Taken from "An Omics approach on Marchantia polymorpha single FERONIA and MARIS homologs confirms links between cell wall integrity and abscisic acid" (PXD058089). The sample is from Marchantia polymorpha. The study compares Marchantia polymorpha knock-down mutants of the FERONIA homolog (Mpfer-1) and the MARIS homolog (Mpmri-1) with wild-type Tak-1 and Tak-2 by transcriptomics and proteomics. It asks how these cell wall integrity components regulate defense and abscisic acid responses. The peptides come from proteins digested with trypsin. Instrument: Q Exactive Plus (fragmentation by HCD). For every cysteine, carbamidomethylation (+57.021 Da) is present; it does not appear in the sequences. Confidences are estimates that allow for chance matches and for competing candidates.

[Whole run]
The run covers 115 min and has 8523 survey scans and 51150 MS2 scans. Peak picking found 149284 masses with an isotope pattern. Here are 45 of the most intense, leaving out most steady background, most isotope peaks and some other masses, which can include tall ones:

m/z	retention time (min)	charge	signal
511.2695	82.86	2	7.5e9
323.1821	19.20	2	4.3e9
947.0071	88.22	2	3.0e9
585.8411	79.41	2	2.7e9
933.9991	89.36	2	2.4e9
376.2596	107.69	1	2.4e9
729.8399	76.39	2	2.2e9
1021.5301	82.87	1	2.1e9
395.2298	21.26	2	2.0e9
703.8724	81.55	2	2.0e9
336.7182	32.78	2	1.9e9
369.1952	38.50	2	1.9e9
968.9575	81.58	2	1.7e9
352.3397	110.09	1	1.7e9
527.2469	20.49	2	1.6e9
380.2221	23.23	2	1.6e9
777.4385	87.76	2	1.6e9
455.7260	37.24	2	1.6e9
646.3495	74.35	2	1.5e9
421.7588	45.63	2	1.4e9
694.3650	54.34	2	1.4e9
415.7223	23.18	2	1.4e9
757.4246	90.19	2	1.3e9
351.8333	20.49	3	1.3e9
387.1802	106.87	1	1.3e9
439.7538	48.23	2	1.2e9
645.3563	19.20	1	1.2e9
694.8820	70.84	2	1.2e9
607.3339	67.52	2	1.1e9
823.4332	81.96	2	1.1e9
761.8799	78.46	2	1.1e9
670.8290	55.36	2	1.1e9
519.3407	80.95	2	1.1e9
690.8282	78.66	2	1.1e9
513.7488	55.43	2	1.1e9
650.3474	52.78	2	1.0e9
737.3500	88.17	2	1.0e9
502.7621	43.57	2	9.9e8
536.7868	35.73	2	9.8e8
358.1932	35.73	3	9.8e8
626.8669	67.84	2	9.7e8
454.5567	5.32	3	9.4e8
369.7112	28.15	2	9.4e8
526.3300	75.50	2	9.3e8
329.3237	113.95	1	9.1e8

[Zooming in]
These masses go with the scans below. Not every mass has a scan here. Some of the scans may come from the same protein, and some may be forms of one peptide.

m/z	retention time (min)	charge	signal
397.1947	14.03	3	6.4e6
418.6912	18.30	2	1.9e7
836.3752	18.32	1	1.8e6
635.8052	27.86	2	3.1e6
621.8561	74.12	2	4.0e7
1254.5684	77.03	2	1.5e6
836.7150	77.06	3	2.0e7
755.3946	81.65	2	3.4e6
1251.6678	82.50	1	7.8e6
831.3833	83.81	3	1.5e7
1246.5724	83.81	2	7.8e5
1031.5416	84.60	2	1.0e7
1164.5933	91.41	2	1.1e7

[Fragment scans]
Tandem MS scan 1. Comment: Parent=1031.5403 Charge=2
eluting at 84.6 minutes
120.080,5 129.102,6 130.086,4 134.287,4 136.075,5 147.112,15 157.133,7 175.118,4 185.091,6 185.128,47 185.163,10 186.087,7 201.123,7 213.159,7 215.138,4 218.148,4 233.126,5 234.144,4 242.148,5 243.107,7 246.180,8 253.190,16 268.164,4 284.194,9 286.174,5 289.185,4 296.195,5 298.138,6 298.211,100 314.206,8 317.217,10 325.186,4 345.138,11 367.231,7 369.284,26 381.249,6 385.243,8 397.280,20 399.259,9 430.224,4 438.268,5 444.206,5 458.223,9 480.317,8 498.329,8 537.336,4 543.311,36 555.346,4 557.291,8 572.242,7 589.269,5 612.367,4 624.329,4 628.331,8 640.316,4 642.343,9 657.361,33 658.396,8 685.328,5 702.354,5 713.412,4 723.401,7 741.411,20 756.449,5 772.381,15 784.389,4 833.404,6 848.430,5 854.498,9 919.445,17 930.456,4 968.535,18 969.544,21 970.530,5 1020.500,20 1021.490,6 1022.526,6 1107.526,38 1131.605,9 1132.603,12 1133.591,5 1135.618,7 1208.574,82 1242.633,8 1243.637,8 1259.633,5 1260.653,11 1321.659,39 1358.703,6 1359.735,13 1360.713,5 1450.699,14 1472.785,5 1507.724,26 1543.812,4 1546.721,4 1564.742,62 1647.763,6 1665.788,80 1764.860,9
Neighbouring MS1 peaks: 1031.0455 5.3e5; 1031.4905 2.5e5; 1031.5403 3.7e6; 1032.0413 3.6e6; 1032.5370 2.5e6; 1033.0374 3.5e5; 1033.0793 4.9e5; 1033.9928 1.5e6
Interpretation: LALVTGGEITSTFDNPEAVK
Posterior probability: 99%
Fragment assignments: 120.08 = imm(F), 129.10 = y1-H2O, 130.09 = y1-NH3, 147.11 = y1, 157.13 = a2, 185.13 = b2, 185.16 = int(LV-CO), 201.12 = int(VT), 213.16 = int(LV), 215.14 = int(IT), 246.18 = y2, 284.19 = int(ALV), 296.20 = int(LVT-H2O), 298.14 = int(PEA), 298.21 = b3, 314.21 = int(LVT), 317.22 = y3, 345.14 = int(TGGE), 369.28 = a4, 385.24 = int(ALVT), 397.28 = b4, 480.32 = b5-H2O, 498.33 = b5, 537.34 = b6-H2O, 543.31 = y5, 555.35 = b6, 612.37 = b7, 713.41 = a8, 723.40 = b8-H2O, 741.41 = b8, 772.38 = y7, 833.40 = y16(2+), 854.50 = b9, 919.45 = y8, 1020.50 = y9, 1022.53 = precursor-H2O(2+), 1107.53 = y10, 1208.57 = y11, 1321.66 = y12, 1450.70 = y13, 1507.72 = y14, 1546.72 = y15-H2O, 1564.74 = y15, 1665.79 = y16, 1764.86 = y17

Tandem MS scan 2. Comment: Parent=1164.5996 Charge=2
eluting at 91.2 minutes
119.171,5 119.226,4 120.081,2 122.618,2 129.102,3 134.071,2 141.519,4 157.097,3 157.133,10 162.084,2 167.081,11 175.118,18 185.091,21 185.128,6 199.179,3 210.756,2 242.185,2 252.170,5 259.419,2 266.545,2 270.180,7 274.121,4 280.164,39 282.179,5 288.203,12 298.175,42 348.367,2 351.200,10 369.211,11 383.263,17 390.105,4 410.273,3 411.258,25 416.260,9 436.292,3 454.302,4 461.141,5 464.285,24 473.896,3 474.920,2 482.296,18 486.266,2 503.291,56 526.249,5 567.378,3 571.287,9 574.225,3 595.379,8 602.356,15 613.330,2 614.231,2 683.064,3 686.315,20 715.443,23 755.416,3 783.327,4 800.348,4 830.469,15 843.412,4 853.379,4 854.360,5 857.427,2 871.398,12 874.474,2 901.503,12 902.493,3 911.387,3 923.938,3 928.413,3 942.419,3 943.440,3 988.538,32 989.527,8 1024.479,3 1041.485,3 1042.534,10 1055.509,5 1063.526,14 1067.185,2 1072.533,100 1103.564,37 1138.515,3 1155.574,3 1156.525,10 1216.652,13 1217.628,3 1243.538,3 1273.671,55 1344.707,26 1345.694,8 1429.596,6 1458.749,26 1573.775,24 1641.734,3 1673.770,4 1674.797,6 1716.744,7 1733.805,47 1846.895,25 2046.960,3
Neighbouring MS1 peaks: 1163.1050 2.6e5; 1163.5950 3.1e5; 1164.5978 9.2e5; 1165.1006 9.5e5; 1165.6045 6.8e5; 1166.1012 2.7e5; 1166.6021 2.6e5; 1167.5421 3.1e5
Interpretation: AIPSIICDNAGLDSADLVSQLR
Posterior probability: 99%
Fragment assignments: 157.10 = int(PS-CO), 157.13 = a2, 167.08 = int(PS-H2O), 175.12 = y1, 185.09 = int(PS), 185.13 = b2, 274.12 = int(IC), 280.16 = int(IPS-H2O), 282.18 = b3, 288.20 = y2, 298.18 = int(IPS), 351.20 = b4-H2O, 369.21 = b4, 390.11 = int(CDN), 411.26 = int(IPSI), 416.26 = y3, 454.30 = a5, 461.14 = int(CDNA), 464.29 = b5-H2O, 482.30 = b5, 486.27 = y4-NH3, 503.29 = y4, 571.29 = int(PSIIC), 595.38 = b6, 602.36 = y5, 686.32 = int(PSIICD), 715.44 = y6, 755.42 = b7, 830.47 = y7, 901.50 = y8, 988.54 = y9, 1055.51 = b10, 1063.53 = y20-H2O(2+), 1072.53 = y20(2+), 1103.56 = y10, 1216.65 = y11, 1273.67 = y12, 1344.71 = y13, 1458.75 = y14, 1573.78 = y15, 1733.81 = y16, 1846.90 = y17

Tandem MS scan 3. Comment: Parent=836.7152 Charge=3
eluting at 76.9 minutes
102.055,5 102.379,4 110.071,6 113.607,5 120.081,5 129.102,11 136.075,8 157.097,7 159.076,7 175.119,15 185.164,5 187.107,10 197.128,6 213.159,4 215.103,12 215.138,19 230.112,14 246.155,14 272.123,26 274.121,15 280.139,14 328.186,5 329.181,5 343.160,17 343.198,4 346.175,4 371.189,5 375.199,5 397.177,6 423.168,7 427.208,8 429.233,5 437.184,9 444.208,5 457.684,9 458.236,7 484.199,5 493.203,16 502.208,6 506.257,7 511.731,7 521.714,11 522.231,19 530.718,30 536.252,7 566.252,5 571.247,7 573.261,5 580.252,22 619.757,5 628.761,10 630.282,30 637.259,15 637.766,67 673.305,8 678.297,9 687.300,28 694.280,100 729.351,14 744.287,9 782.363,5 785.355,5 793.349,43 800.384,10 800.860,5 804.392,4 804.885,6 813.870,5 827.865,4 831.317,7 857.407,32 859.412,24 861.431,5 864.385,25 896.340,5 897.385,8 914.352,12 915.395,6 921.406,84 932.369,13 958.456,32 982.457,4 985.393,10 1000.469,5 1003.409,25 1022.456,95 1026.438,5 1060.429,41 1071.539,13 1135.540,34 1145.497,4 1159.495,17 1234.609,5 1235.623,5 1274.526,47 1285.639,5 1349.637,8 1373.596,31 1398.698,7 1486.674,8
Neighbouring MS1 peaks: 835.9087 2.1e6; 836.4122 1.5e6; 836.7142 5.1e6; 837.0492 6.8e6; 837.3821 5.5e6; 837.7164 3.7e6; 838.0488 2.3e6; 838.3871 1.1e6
Interpretation: AAHFSDDSTAGVDVITGAVGDM(+15.99)EAR
Posterior probability: 99%
Fragment assignments: 102.06 = imm(E), 110.07 = imm(H), 120.08 = imm(F), 129.10 = int(GV-CO), 157.10 = int(GV), 159.08 = int(TG), 175.12 = y1, 185.16 = int(VI-CO), 187.11 = int(VD-CO), 197.13 = int(IT-H2O), 213.16 = int(VI), 215.10 = int(VD), 215.14 = int(IT), 230.11 = int(TAG), 246.16 = y2, 272.12 = int(GVD), 280.14 = b3, 328.19 = int(DVI), 329.18 = int(TAGV), 343.16 = int(AGVD), 343.20 = int(ITGA), 371.19 = int(GVDV), 375.20 = y3, 397.18 = y7(2+), 427.21 = b4, 429.23 = int(DVIT), 457.68 = b9-H2O(2+), 458.24 = y4-CH4SO, 493.20 = b10-H2O(2+), 502.21 = b10(2+), 511.73 = y10(2+), 521.71 = b11-H2O(2+), 522.23 = y4, 530.72 = b11(2+), 571.25 = b12-H2O(2+), 573.26 = y5-CH4SO, 580.25 = b12(2+), 628.76 = b13-H2O(2+), 630.28 = y6-CH4SO, 637.26 = y5, 637.77 = b13(2+), 678.30 = b14-H2O(2+), 687.30 = b14(2+), 694.28 = y6, 729.35 = y7-CH4SO, 744.29 = b7, 785.36 = b16-H2O(2+), 793.35 = y7, 800.38 = y8-CH4SO, 813.87 = b17-H2O(2+), 831.32 = b8, 857.41 = y9-CH4SO, 864.39 = y8, 914.35 = b9-H2O, 921.41 = y9, 932.37 = b9, 958.46 = y10-CH4SO, 985.39 = b10-H2O, 1003.41 = b10, 1022.46 = y10, 1060.43 = b11, 1071.54 = y11-CH4SO, 1135.54 = y11, 1159.50 = b12, 1234.61 = y12, 1274.53 = b13, 1285.64 = y13-CH4SO, 1349.64 = y13, 1373.60 = b14, 1486.67 = b15

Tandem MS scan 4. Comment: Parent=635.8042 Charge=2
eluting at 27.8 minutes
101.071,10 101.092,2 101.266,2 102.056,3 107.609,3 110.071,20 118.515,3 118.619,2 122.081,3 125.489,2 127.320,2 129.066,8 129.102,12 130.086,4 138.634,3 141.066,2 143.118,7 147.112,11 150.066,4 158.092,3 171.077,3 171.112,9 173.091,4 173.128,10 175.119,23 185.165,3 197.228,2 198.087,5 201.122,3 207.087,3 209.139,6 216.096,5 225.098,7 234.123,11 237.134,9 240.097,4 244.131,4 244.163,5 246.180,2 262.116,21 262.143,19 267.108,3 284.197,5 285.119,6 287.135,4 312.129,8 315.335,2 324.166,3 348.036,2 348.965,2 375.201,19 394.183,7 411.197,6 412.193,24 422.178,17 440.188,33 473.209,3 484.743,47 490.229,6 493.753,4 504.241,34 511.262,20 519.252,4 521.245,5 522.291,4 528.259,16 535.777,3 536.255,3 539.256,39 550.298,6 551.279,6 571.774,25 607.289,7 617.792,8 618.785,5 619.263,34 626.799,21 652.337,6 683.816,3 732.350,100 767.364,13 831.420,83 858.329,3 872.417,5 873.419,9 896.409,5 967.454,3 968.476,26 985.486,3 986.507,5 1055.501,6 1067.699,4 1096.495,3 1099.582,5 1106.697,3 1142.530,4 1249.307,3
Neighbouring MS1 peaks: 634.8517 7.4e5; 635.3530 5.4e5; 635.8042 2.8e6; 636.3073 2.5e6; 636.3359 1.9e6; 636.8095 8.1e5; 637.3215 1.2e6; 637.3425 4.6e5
Interpretation: GASSHVLDEAER
Posterior probability: 99%
Fragment assignments: 101.07 = a2, 102.06 = imm(E), 110.07 = imm(H), 129.07 = b2, 158.09 = y1-NH3, 175.12 = y1, 198.09 = b3-H2O, 207.09 = int(SH-H2O), 209.14 = int(HV-CO), 216.10 = b3, 225.10 = int(SH), 237.13 = int(HV), 285.12 = b4-H2O, 287.14 = y2-NH3, 312.13 = int(SSH), 324.17 = int(SHV), 375.20 = y3, 411.20 = int(SSHV), 412.19 = a5, 422.18 = b5-H2O, 440.19 = b5, 484.74 = y8(2+), 504.24 = y4, 511.26 = a6, 519.25 = y9-H2O(2+), 521.25 = b6-H2O, 528.26 = y9(2+), 539.26 = b6, 571.77 = y10(2+), 607.29 = y11(2+), 619.26 = y5, 626.80 = precursor-H2O(2+), 652.34 = b7, 732.35 = y6, 767.36 = b8, 831.42 = y7, 896.41 = b9, 967.45 = b10, 968.48 = y8, 1055.50 = y9, 1096.50 = b11, 1142.53 = y10

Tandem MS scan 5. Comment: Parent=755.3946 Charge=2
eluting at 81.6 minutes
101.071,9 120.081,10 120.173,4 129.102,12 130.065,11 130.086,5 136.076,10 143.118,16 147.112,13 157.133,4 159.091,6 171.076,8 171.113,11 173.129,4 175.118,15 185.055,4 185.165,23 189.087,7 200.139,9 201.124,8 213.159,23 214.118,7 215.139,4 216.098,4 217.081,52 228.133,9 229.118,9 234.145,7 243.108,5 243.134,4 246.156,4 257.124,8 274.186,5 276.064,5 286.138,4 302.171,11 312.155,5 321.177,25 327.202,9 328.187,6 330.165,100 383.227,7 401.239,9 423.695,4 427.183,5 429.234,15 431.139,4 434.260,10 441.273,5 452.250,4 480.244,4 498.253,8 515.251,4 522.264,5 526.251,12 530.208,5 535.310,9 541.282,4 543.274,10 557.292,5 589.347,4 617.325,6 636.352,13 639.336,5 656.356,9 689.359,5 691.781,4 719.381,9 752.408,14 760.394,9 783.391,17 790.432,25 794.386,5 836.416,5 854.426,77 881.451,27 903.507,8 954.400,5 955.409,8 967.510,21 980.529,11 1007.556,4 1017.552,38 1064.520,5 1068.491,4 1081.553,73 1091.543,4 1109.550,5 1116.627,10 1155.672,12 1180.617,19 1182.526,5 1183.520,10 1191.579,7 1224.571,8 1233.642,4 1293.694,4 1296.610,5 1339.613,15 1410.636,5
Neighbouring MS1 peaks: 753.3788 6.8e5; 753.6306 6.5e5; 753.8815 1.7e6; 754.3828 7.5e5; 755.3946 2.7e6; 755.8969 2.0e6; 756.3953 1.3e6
Interpretation: TDLVNIAM(+15.99)TTLSSK
Posterior probability: 99%
Fragment assignments: 129.10 = y1-H2O, 130.09 = y1-NH3, 147.11 = y1, 173.13 = int(LS-CO), 185.17 = int(LV-CO), 189.09 = a2, 200.14 = int(NI-CO), 201.12 = int(LS), 213.16 = int(LV), 214.12 = int(VN), 215.14 = int(TL), 217.08 = b2, 228.13 = int(NI), 229.12 = int(DL), 234.15 = y2, 302.17 = a3, 312.16 = b3-H2O, 321.18 = y3, 327.20 = int(LVN), 328.19 = int(DLV), 330.17 = b3, 401.24 = a4, 429.23 = b4, 434.26 = y4, 526.25 = b5-NH3, 535.31 = y5, 541.28 = y10(2+), 543.27 = b5, 636.35 = y6, 639.34 = b6-NH3, 656.36 = b6, 783.39 = y7, 790.43 = y8-CH4SO, 836.42 = y8-H2O, 854.43 = y8, 903.51 = y9-CH4SO, 967.51 = y9, 1017.55 = y10-CH4SO, 1064.52 = y10-NH3, 1081.55 = y10, 1116.63 = y11-CH4SO, 1180.62 = y11, 1293.69 = y12

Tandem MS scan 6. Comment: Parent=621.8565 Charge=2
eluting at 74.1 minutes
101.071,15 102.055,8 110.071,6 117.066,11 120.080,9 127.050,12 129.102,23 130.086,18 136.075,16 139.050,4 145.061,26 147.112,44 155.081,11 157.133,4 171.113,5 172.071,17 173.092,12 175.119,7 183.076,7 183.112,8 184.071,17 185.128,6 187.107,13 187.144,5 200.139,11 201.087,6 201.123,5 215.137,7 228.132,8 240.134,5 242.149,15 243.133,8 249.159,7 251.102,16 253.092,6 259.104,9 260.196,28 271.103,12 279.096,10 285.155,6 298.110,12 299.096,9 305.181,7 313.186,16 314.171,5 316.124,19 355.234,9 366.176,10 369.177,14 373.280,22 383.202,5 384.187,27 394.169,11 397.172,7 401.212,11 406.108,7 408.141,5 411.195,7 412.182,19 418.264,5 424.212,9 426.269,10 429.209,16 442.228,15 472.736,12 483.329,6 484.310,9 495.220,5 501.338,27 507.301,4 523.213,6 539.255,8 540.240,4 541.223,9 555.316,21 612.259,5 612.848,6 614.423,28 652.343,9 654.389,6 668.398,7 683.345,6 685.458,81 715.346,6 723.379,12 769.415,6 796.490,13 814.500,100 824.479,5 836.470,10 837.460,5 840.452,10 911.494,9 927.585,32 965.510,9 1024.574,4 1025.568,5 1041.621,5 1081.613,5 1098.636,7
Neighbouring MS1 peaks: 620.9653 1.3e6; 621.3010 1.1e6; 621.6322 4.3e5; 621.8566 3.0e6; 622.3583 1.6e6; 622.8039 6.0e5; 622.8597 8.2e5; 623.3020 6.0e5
Interpretation: GSGNLEAIQIIK
Posterior probability: 99%
Fragment assignments: 101.07 = imm(Q), 102.06 = imm(E), 117.07 = a2, 127.05 = b2-H2O, 129.10 = y1-H2O, 130.09 = y1-NH3, 145.06 = b2, 147.11 = y1, 157.13 = int(AI-CO), 172.07 = int(GN), 184.07 = b3-H2O, 185.13 = int(AI), 200.14 = int(NL-CO), 215.14 = int(LE-CO), 228.13 = int(NL), 242.15 = int(IQ), 243.13 = int(LE), 259.10 = int(SGN), 260.20 = y2, 285.16 = int(GNL), 298.11 = b4-H2O, 299.10 = b4-NH3, 313.19 = int(AIQ), 314.17 = int(LEA), 316.12 = b4, 355.23 = int(IQI), 373.28 = y3, 401.21 = a5, 411.20 = b5-H2O, 412.18 = b5-NH3, 426.27 = int(AIQI), 429.21 = b5, 442.23 = int(EAIQ), 483.33 = y4-H2O, 484.31 = y4-NH3, 501.34 = y4, 540.24 = b6-H2O, 541.22 = b6-NH3, 612.26 = b7-NH3, 612.85 = precursor-H2O(2+), 614.42 = y5, 685.46 = y6, 796.49 = y7-H2O, 814.50 = y7, 927.59 = y8, 965.51 = b10-H2O, 1041.62 = y9, 1081.61 = y10-NH3
Likely interfering peptide: EADVQM(+15.99)M(+15.99)LAADVHLGTK, charge 3, m/z 620.97; its peaks: 201.09 = b2, 305.18 = y3, 418.26 = y4, 654.39 = y6, 769.42 = y7, 840.45 = y8, 911.49 = y9, 1024.57 = y10

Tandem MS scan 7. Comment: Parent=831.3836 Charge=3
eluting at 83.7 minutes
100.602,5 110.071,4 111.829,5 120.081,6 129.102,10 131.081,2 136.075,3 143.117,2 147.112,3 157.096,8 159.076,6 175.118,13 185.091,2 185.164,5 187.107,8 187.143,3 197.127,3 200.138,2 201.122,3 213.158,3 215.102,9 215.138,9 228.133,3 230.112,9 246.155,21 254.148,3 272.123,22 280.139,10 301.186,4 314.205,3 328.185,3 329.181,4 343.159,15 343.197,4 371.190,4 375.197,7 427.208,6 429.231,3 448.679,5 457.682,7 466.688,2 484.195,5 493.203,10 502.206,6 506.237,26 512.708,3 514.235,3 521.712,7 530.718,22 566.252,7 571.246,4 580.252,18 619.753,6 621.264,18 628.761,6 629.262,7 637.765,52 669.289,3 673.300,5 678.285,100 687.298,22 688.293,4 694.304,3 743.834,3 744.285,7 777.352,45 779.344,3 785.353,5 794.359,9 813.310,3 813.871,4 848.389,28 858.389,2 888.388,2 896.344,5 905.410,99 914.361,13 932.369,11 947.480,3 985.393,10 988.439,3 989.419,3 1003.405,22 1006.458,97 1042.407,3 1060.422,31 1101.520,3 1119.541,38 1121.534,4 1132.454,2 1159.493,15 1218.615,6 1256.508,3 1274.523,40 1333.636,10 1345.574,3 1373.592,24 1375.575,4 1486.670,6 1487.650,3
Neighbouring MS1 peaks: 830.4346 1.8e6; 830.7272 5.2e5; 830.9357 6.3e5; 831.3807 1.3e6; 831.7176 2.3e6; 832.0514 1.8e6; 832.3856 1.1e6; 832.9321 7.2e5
Relative to scan 3, this peptide measures about 15.99 Da lighter. Recurring here: that scan's b13, b13(2+), b14, b14(2+), b15, y1, y2 and y3. Shifted by that mass: scan 3's y4 to 506.24, y5 to 621.26, y6 to 678.29, y7 to 777.35, y8 to 848.39.
Interpretation: AAHFSDDSTAGVDVITGAVGDMEAR
Posterior probability: 99%
Fragment assignments: 110.07 = imm(H), 120.08 = imm(F), 129.10 = int(GV-CO), 131.08 = int(TG-CO), 157.10 = int(GV), 159.08 = int(TG), 175.12 = y1, 185.16 = int(VI-CO), 187.11 = int(VD-CO), 187.14 = int(IT-CO), 197.13 = int(IT-H2O), 213.16 = int(VI), 215.10 = int(VD), 215.14 = int(IT), 228.13 = int(AGV), 230.11 = int(TAG), 246.16 = y2, 272.12 = int(GVD), 280.14 = b3, 314.21 = int(VIT), 328.19 = int(DVI), 329.18 = int(TAGV), 343.16 = int(AGVD), 343.20 = int(ITGA), 371.19 = int(GVDV), 375.20 = y3, 427.21 = b4, 429.23 = int(DVIT), 457.68 = b9-H2O(2+), 466.69 = b9(2+), 493.20 = b10-H2O(2+), 502.21 = b10(2+), 506.24 = y4, 514.24 = b5, 521.71 = b11-H2O(2+), 530.72 = b11(2+), 571.25 = b12-H2O(2+), 580.25 = b12(2+), 621.26 = y5, 628.76 = b13-H2O(2+), 629.26 = b6, 637.77 = b13(2+), 678.29 = y6, 687.30 = b14(2+), 743.83 = b15(2+), 744.29 = b7, 777.35 = y7, 785.35 = b16-H2O(2+), 794.36 = b16(2+), 813.31 = b8-H2O, 813.87 = b17-H2O(2+), 848.39 = y8, 858.39 = b18(2+), 888.39 = y9-NH3, 905.41 = y9, 914.36 = b9-H2O, 932.37 = b9, 985.39 = b10-H2O, 988.44 = y10-H2O, 1003.41 = b10, 1006.46 = y10, 1042.41 = b11-H2O, 1060.42 = b11, 1101.52 = y11-H2O, 1119.54 = y11, 1159.49 = b12, 1218.62 = y12, 1256.51 = b13-H2O, 1274.52 = b13, 1333.64 = y13, 1373.59 = b14, 1486.67 = b15

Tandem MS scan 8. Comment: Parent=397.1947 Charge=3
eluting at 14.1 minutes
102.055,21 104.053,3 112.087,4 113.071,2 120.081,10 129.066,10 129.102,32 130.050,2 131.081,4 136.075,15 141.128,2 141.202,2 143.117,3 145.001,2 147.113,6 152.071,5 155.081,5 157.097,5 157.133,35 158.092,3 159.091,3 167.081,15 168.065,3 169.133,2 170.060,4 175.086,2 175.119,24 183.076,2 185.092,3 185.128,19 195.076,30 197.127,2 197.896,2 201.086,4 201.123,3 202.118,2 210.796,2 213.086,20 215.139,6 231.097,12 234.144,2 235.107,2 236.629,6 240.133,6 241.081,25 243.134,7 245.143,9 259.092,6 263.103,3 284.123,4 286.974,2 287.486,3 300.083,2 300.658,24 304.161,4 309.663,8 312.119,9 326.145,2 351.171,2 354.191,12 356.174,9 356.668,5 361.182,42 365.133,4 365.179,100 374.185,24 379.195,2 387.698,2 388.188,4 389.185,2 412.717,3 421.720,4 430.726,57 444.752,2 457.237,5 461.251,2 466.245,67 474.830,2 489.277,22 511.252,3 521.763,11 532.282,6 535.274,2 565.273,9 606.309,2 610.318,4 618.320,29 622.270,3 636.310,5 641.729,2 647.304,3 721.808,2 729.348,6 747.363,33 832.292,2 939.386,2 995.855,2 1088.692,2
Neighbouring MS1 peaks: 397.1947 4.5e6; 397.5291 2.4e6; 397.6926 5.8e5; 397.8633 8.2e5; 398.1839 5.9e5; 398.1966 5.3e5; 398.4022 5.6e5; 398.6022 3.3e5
Interpretation: EEALEEKGER
Posterior probability: 99%
Fragment assignments: 102.06 = a1, 112.09 = imm(R-NH3), 157.13 = int(AL-CO), 158.09 = y1-NH3, 175.12 = y1, 183.08 = int(EA-H2O), 185.13 = int(AL), 201.09 = int(EA), 215.14 = int(LE-CO), 231.10 = a2, 236.63 = y4-NH3(2+), 241.08 = b2-H2O, 243.13 = int(LE), 245.14 = y4(2+), 259.09 = b2, 287.49 = y7(3+), 300.66 = y5-H2O(2+), 304.16 = y2, 309.66 = y5(2+), 312.12 = b3-H2O, 361.18 = y3, 365.18 = y6-H2O(2+), 374.19 = y6(2+), 421.72 = y7-H2O(2+), 430.73 = y7(2+), 457.24 = y8-H2O(2+), 466.25 = y8(2+), 489.28 = y4, 521.76 = y9-H2O(2+), 618.32 = y5, 729.35 = y6-H2O, 747.36 = y6

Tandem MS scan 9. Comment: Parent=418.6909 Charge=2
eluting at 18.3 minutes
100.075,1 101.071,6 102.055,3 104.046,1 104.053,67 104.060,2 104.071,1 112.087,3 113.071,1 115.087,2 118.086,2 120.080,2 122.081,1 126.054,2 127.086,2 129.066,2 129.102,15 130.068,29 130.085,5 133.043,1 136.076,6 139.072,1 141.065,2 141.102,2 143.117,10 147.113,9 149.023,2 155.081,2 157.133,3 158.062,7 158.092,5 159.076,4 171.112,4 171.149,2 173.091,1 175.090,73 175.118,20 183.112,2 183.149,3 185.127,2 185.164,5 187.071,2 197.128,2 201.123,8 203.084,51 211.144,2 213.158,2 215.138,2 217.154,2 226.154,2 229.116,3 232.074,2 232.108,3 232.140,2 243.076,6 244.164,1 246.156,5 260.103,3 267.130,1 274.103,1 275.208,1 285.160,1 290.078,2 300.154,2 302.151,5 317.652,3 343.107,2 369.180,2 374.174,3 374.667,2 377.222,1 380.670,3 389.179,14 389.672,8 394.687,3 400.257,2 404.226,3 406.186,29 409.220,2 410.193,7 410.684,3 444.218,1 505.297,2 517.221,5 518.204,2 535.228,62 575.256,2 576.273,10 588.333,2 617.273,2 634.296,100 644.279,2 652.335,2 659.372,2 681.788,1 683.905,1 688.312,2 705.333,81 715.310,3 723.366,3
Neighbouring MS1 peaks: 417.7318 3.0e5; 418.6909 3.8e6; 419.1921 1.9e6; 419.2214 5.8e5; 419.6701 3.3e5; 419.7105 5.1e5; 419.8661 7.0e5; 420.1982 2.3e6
Interpretation: MAVECAR
Posterior probability: 99%
Fragment assignments: 102.06 = imm(E), 104.05 = imm(M), 112.09 = imm(R-NH3), 133.04 = imm(C(cam)), 143.12 = int(AV-CO), 158.09 = y1-NH3, 171.11 = int(AV), 175.09 = a2, 175.12 = y1, 201.12 = int(VE-CO), 203.08 = b2, 229.12 = int(VE), 232.07 = int(CA), 246.16 = y2, 290.08 = int(EC), 300.15 = int(AVE), 302.15 = b3, 317.65 = y5(2+), 406.19 = y3, 517.22 = y4-H2O, 518.20 = y4-NH3, 535.23 = y4, 617.27 = y5-NH3, 634.30 = y5, 688.31 = y6-NH3, 705.33 = y6

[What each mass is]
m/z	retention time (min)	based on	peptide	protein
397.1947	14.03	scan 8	EEALEEKGER	T-complex protein 1 subunit beta (A0A176VTZ8)
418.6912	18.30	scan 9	MAVECAR	T-complex protein 1 subunit beta (A0A176VTZ8)
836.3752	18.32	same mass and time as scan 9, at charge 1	MAVECAR	T-complex protein 1 subunit beta (A0A176VTZ8)
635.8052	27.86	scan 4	GASSHVLDEAER	T-complex protein 1 subunit beta (A0A176VTZ8)
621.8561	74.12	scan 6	GSGNLEAIQIIK	T-complex protein 1 subunit beta (A0A176VTZ8)
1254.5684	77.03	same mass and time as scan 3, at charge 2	AAHFSDDSTAGVDVITGAVGDM(+15.99)EAR	T-complex protein 1 subunit beta (A0A176VTZ8)
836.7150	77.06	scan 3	AAHFSDDSTAGVDVITGAVGDM(+15.99)EAR	T-complex protein 1 subunit beta (A0A176VTZ8)
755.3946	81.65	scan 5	TDLVNIAM(+15.99)TTLSSK	T-complex protein 1 subunit beta (A0A176VTZ8)
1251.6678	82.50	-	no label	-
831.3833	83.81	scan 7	AAHFSDDSTAGVDVITGAVGDMEAR	T-complex protein 1 subunit beta (A0A176VTZ8)
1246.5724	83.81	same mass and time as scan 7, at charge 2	AAHFSDDSTAGVDVITGAVGDMEAR	T-complex protein 1 subunit beta (A0A176VTZ8)
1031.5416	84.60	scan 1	LALVTGGEITSTFDNPEAVK	T-complex protein 1 subunit beta (A0A176VTZ8)
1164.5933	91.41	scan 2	AIPSIICDNAGLDSADLVSQLR	T-complex protein 1 subunit beta (A0A176VTZ8)

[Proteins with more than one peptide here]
- Scans 1, 2, 3, 4, 5, 6, 7, 8 and 9: 8 peptides of T-complex protein 1 subunit beta (AXG93_1217s1050, A0A176VTZ8). These scans cover residues 60-69, 178-184, 203-216, 238-249, 369-388, 423-434 and 491-537 of its 578 residues.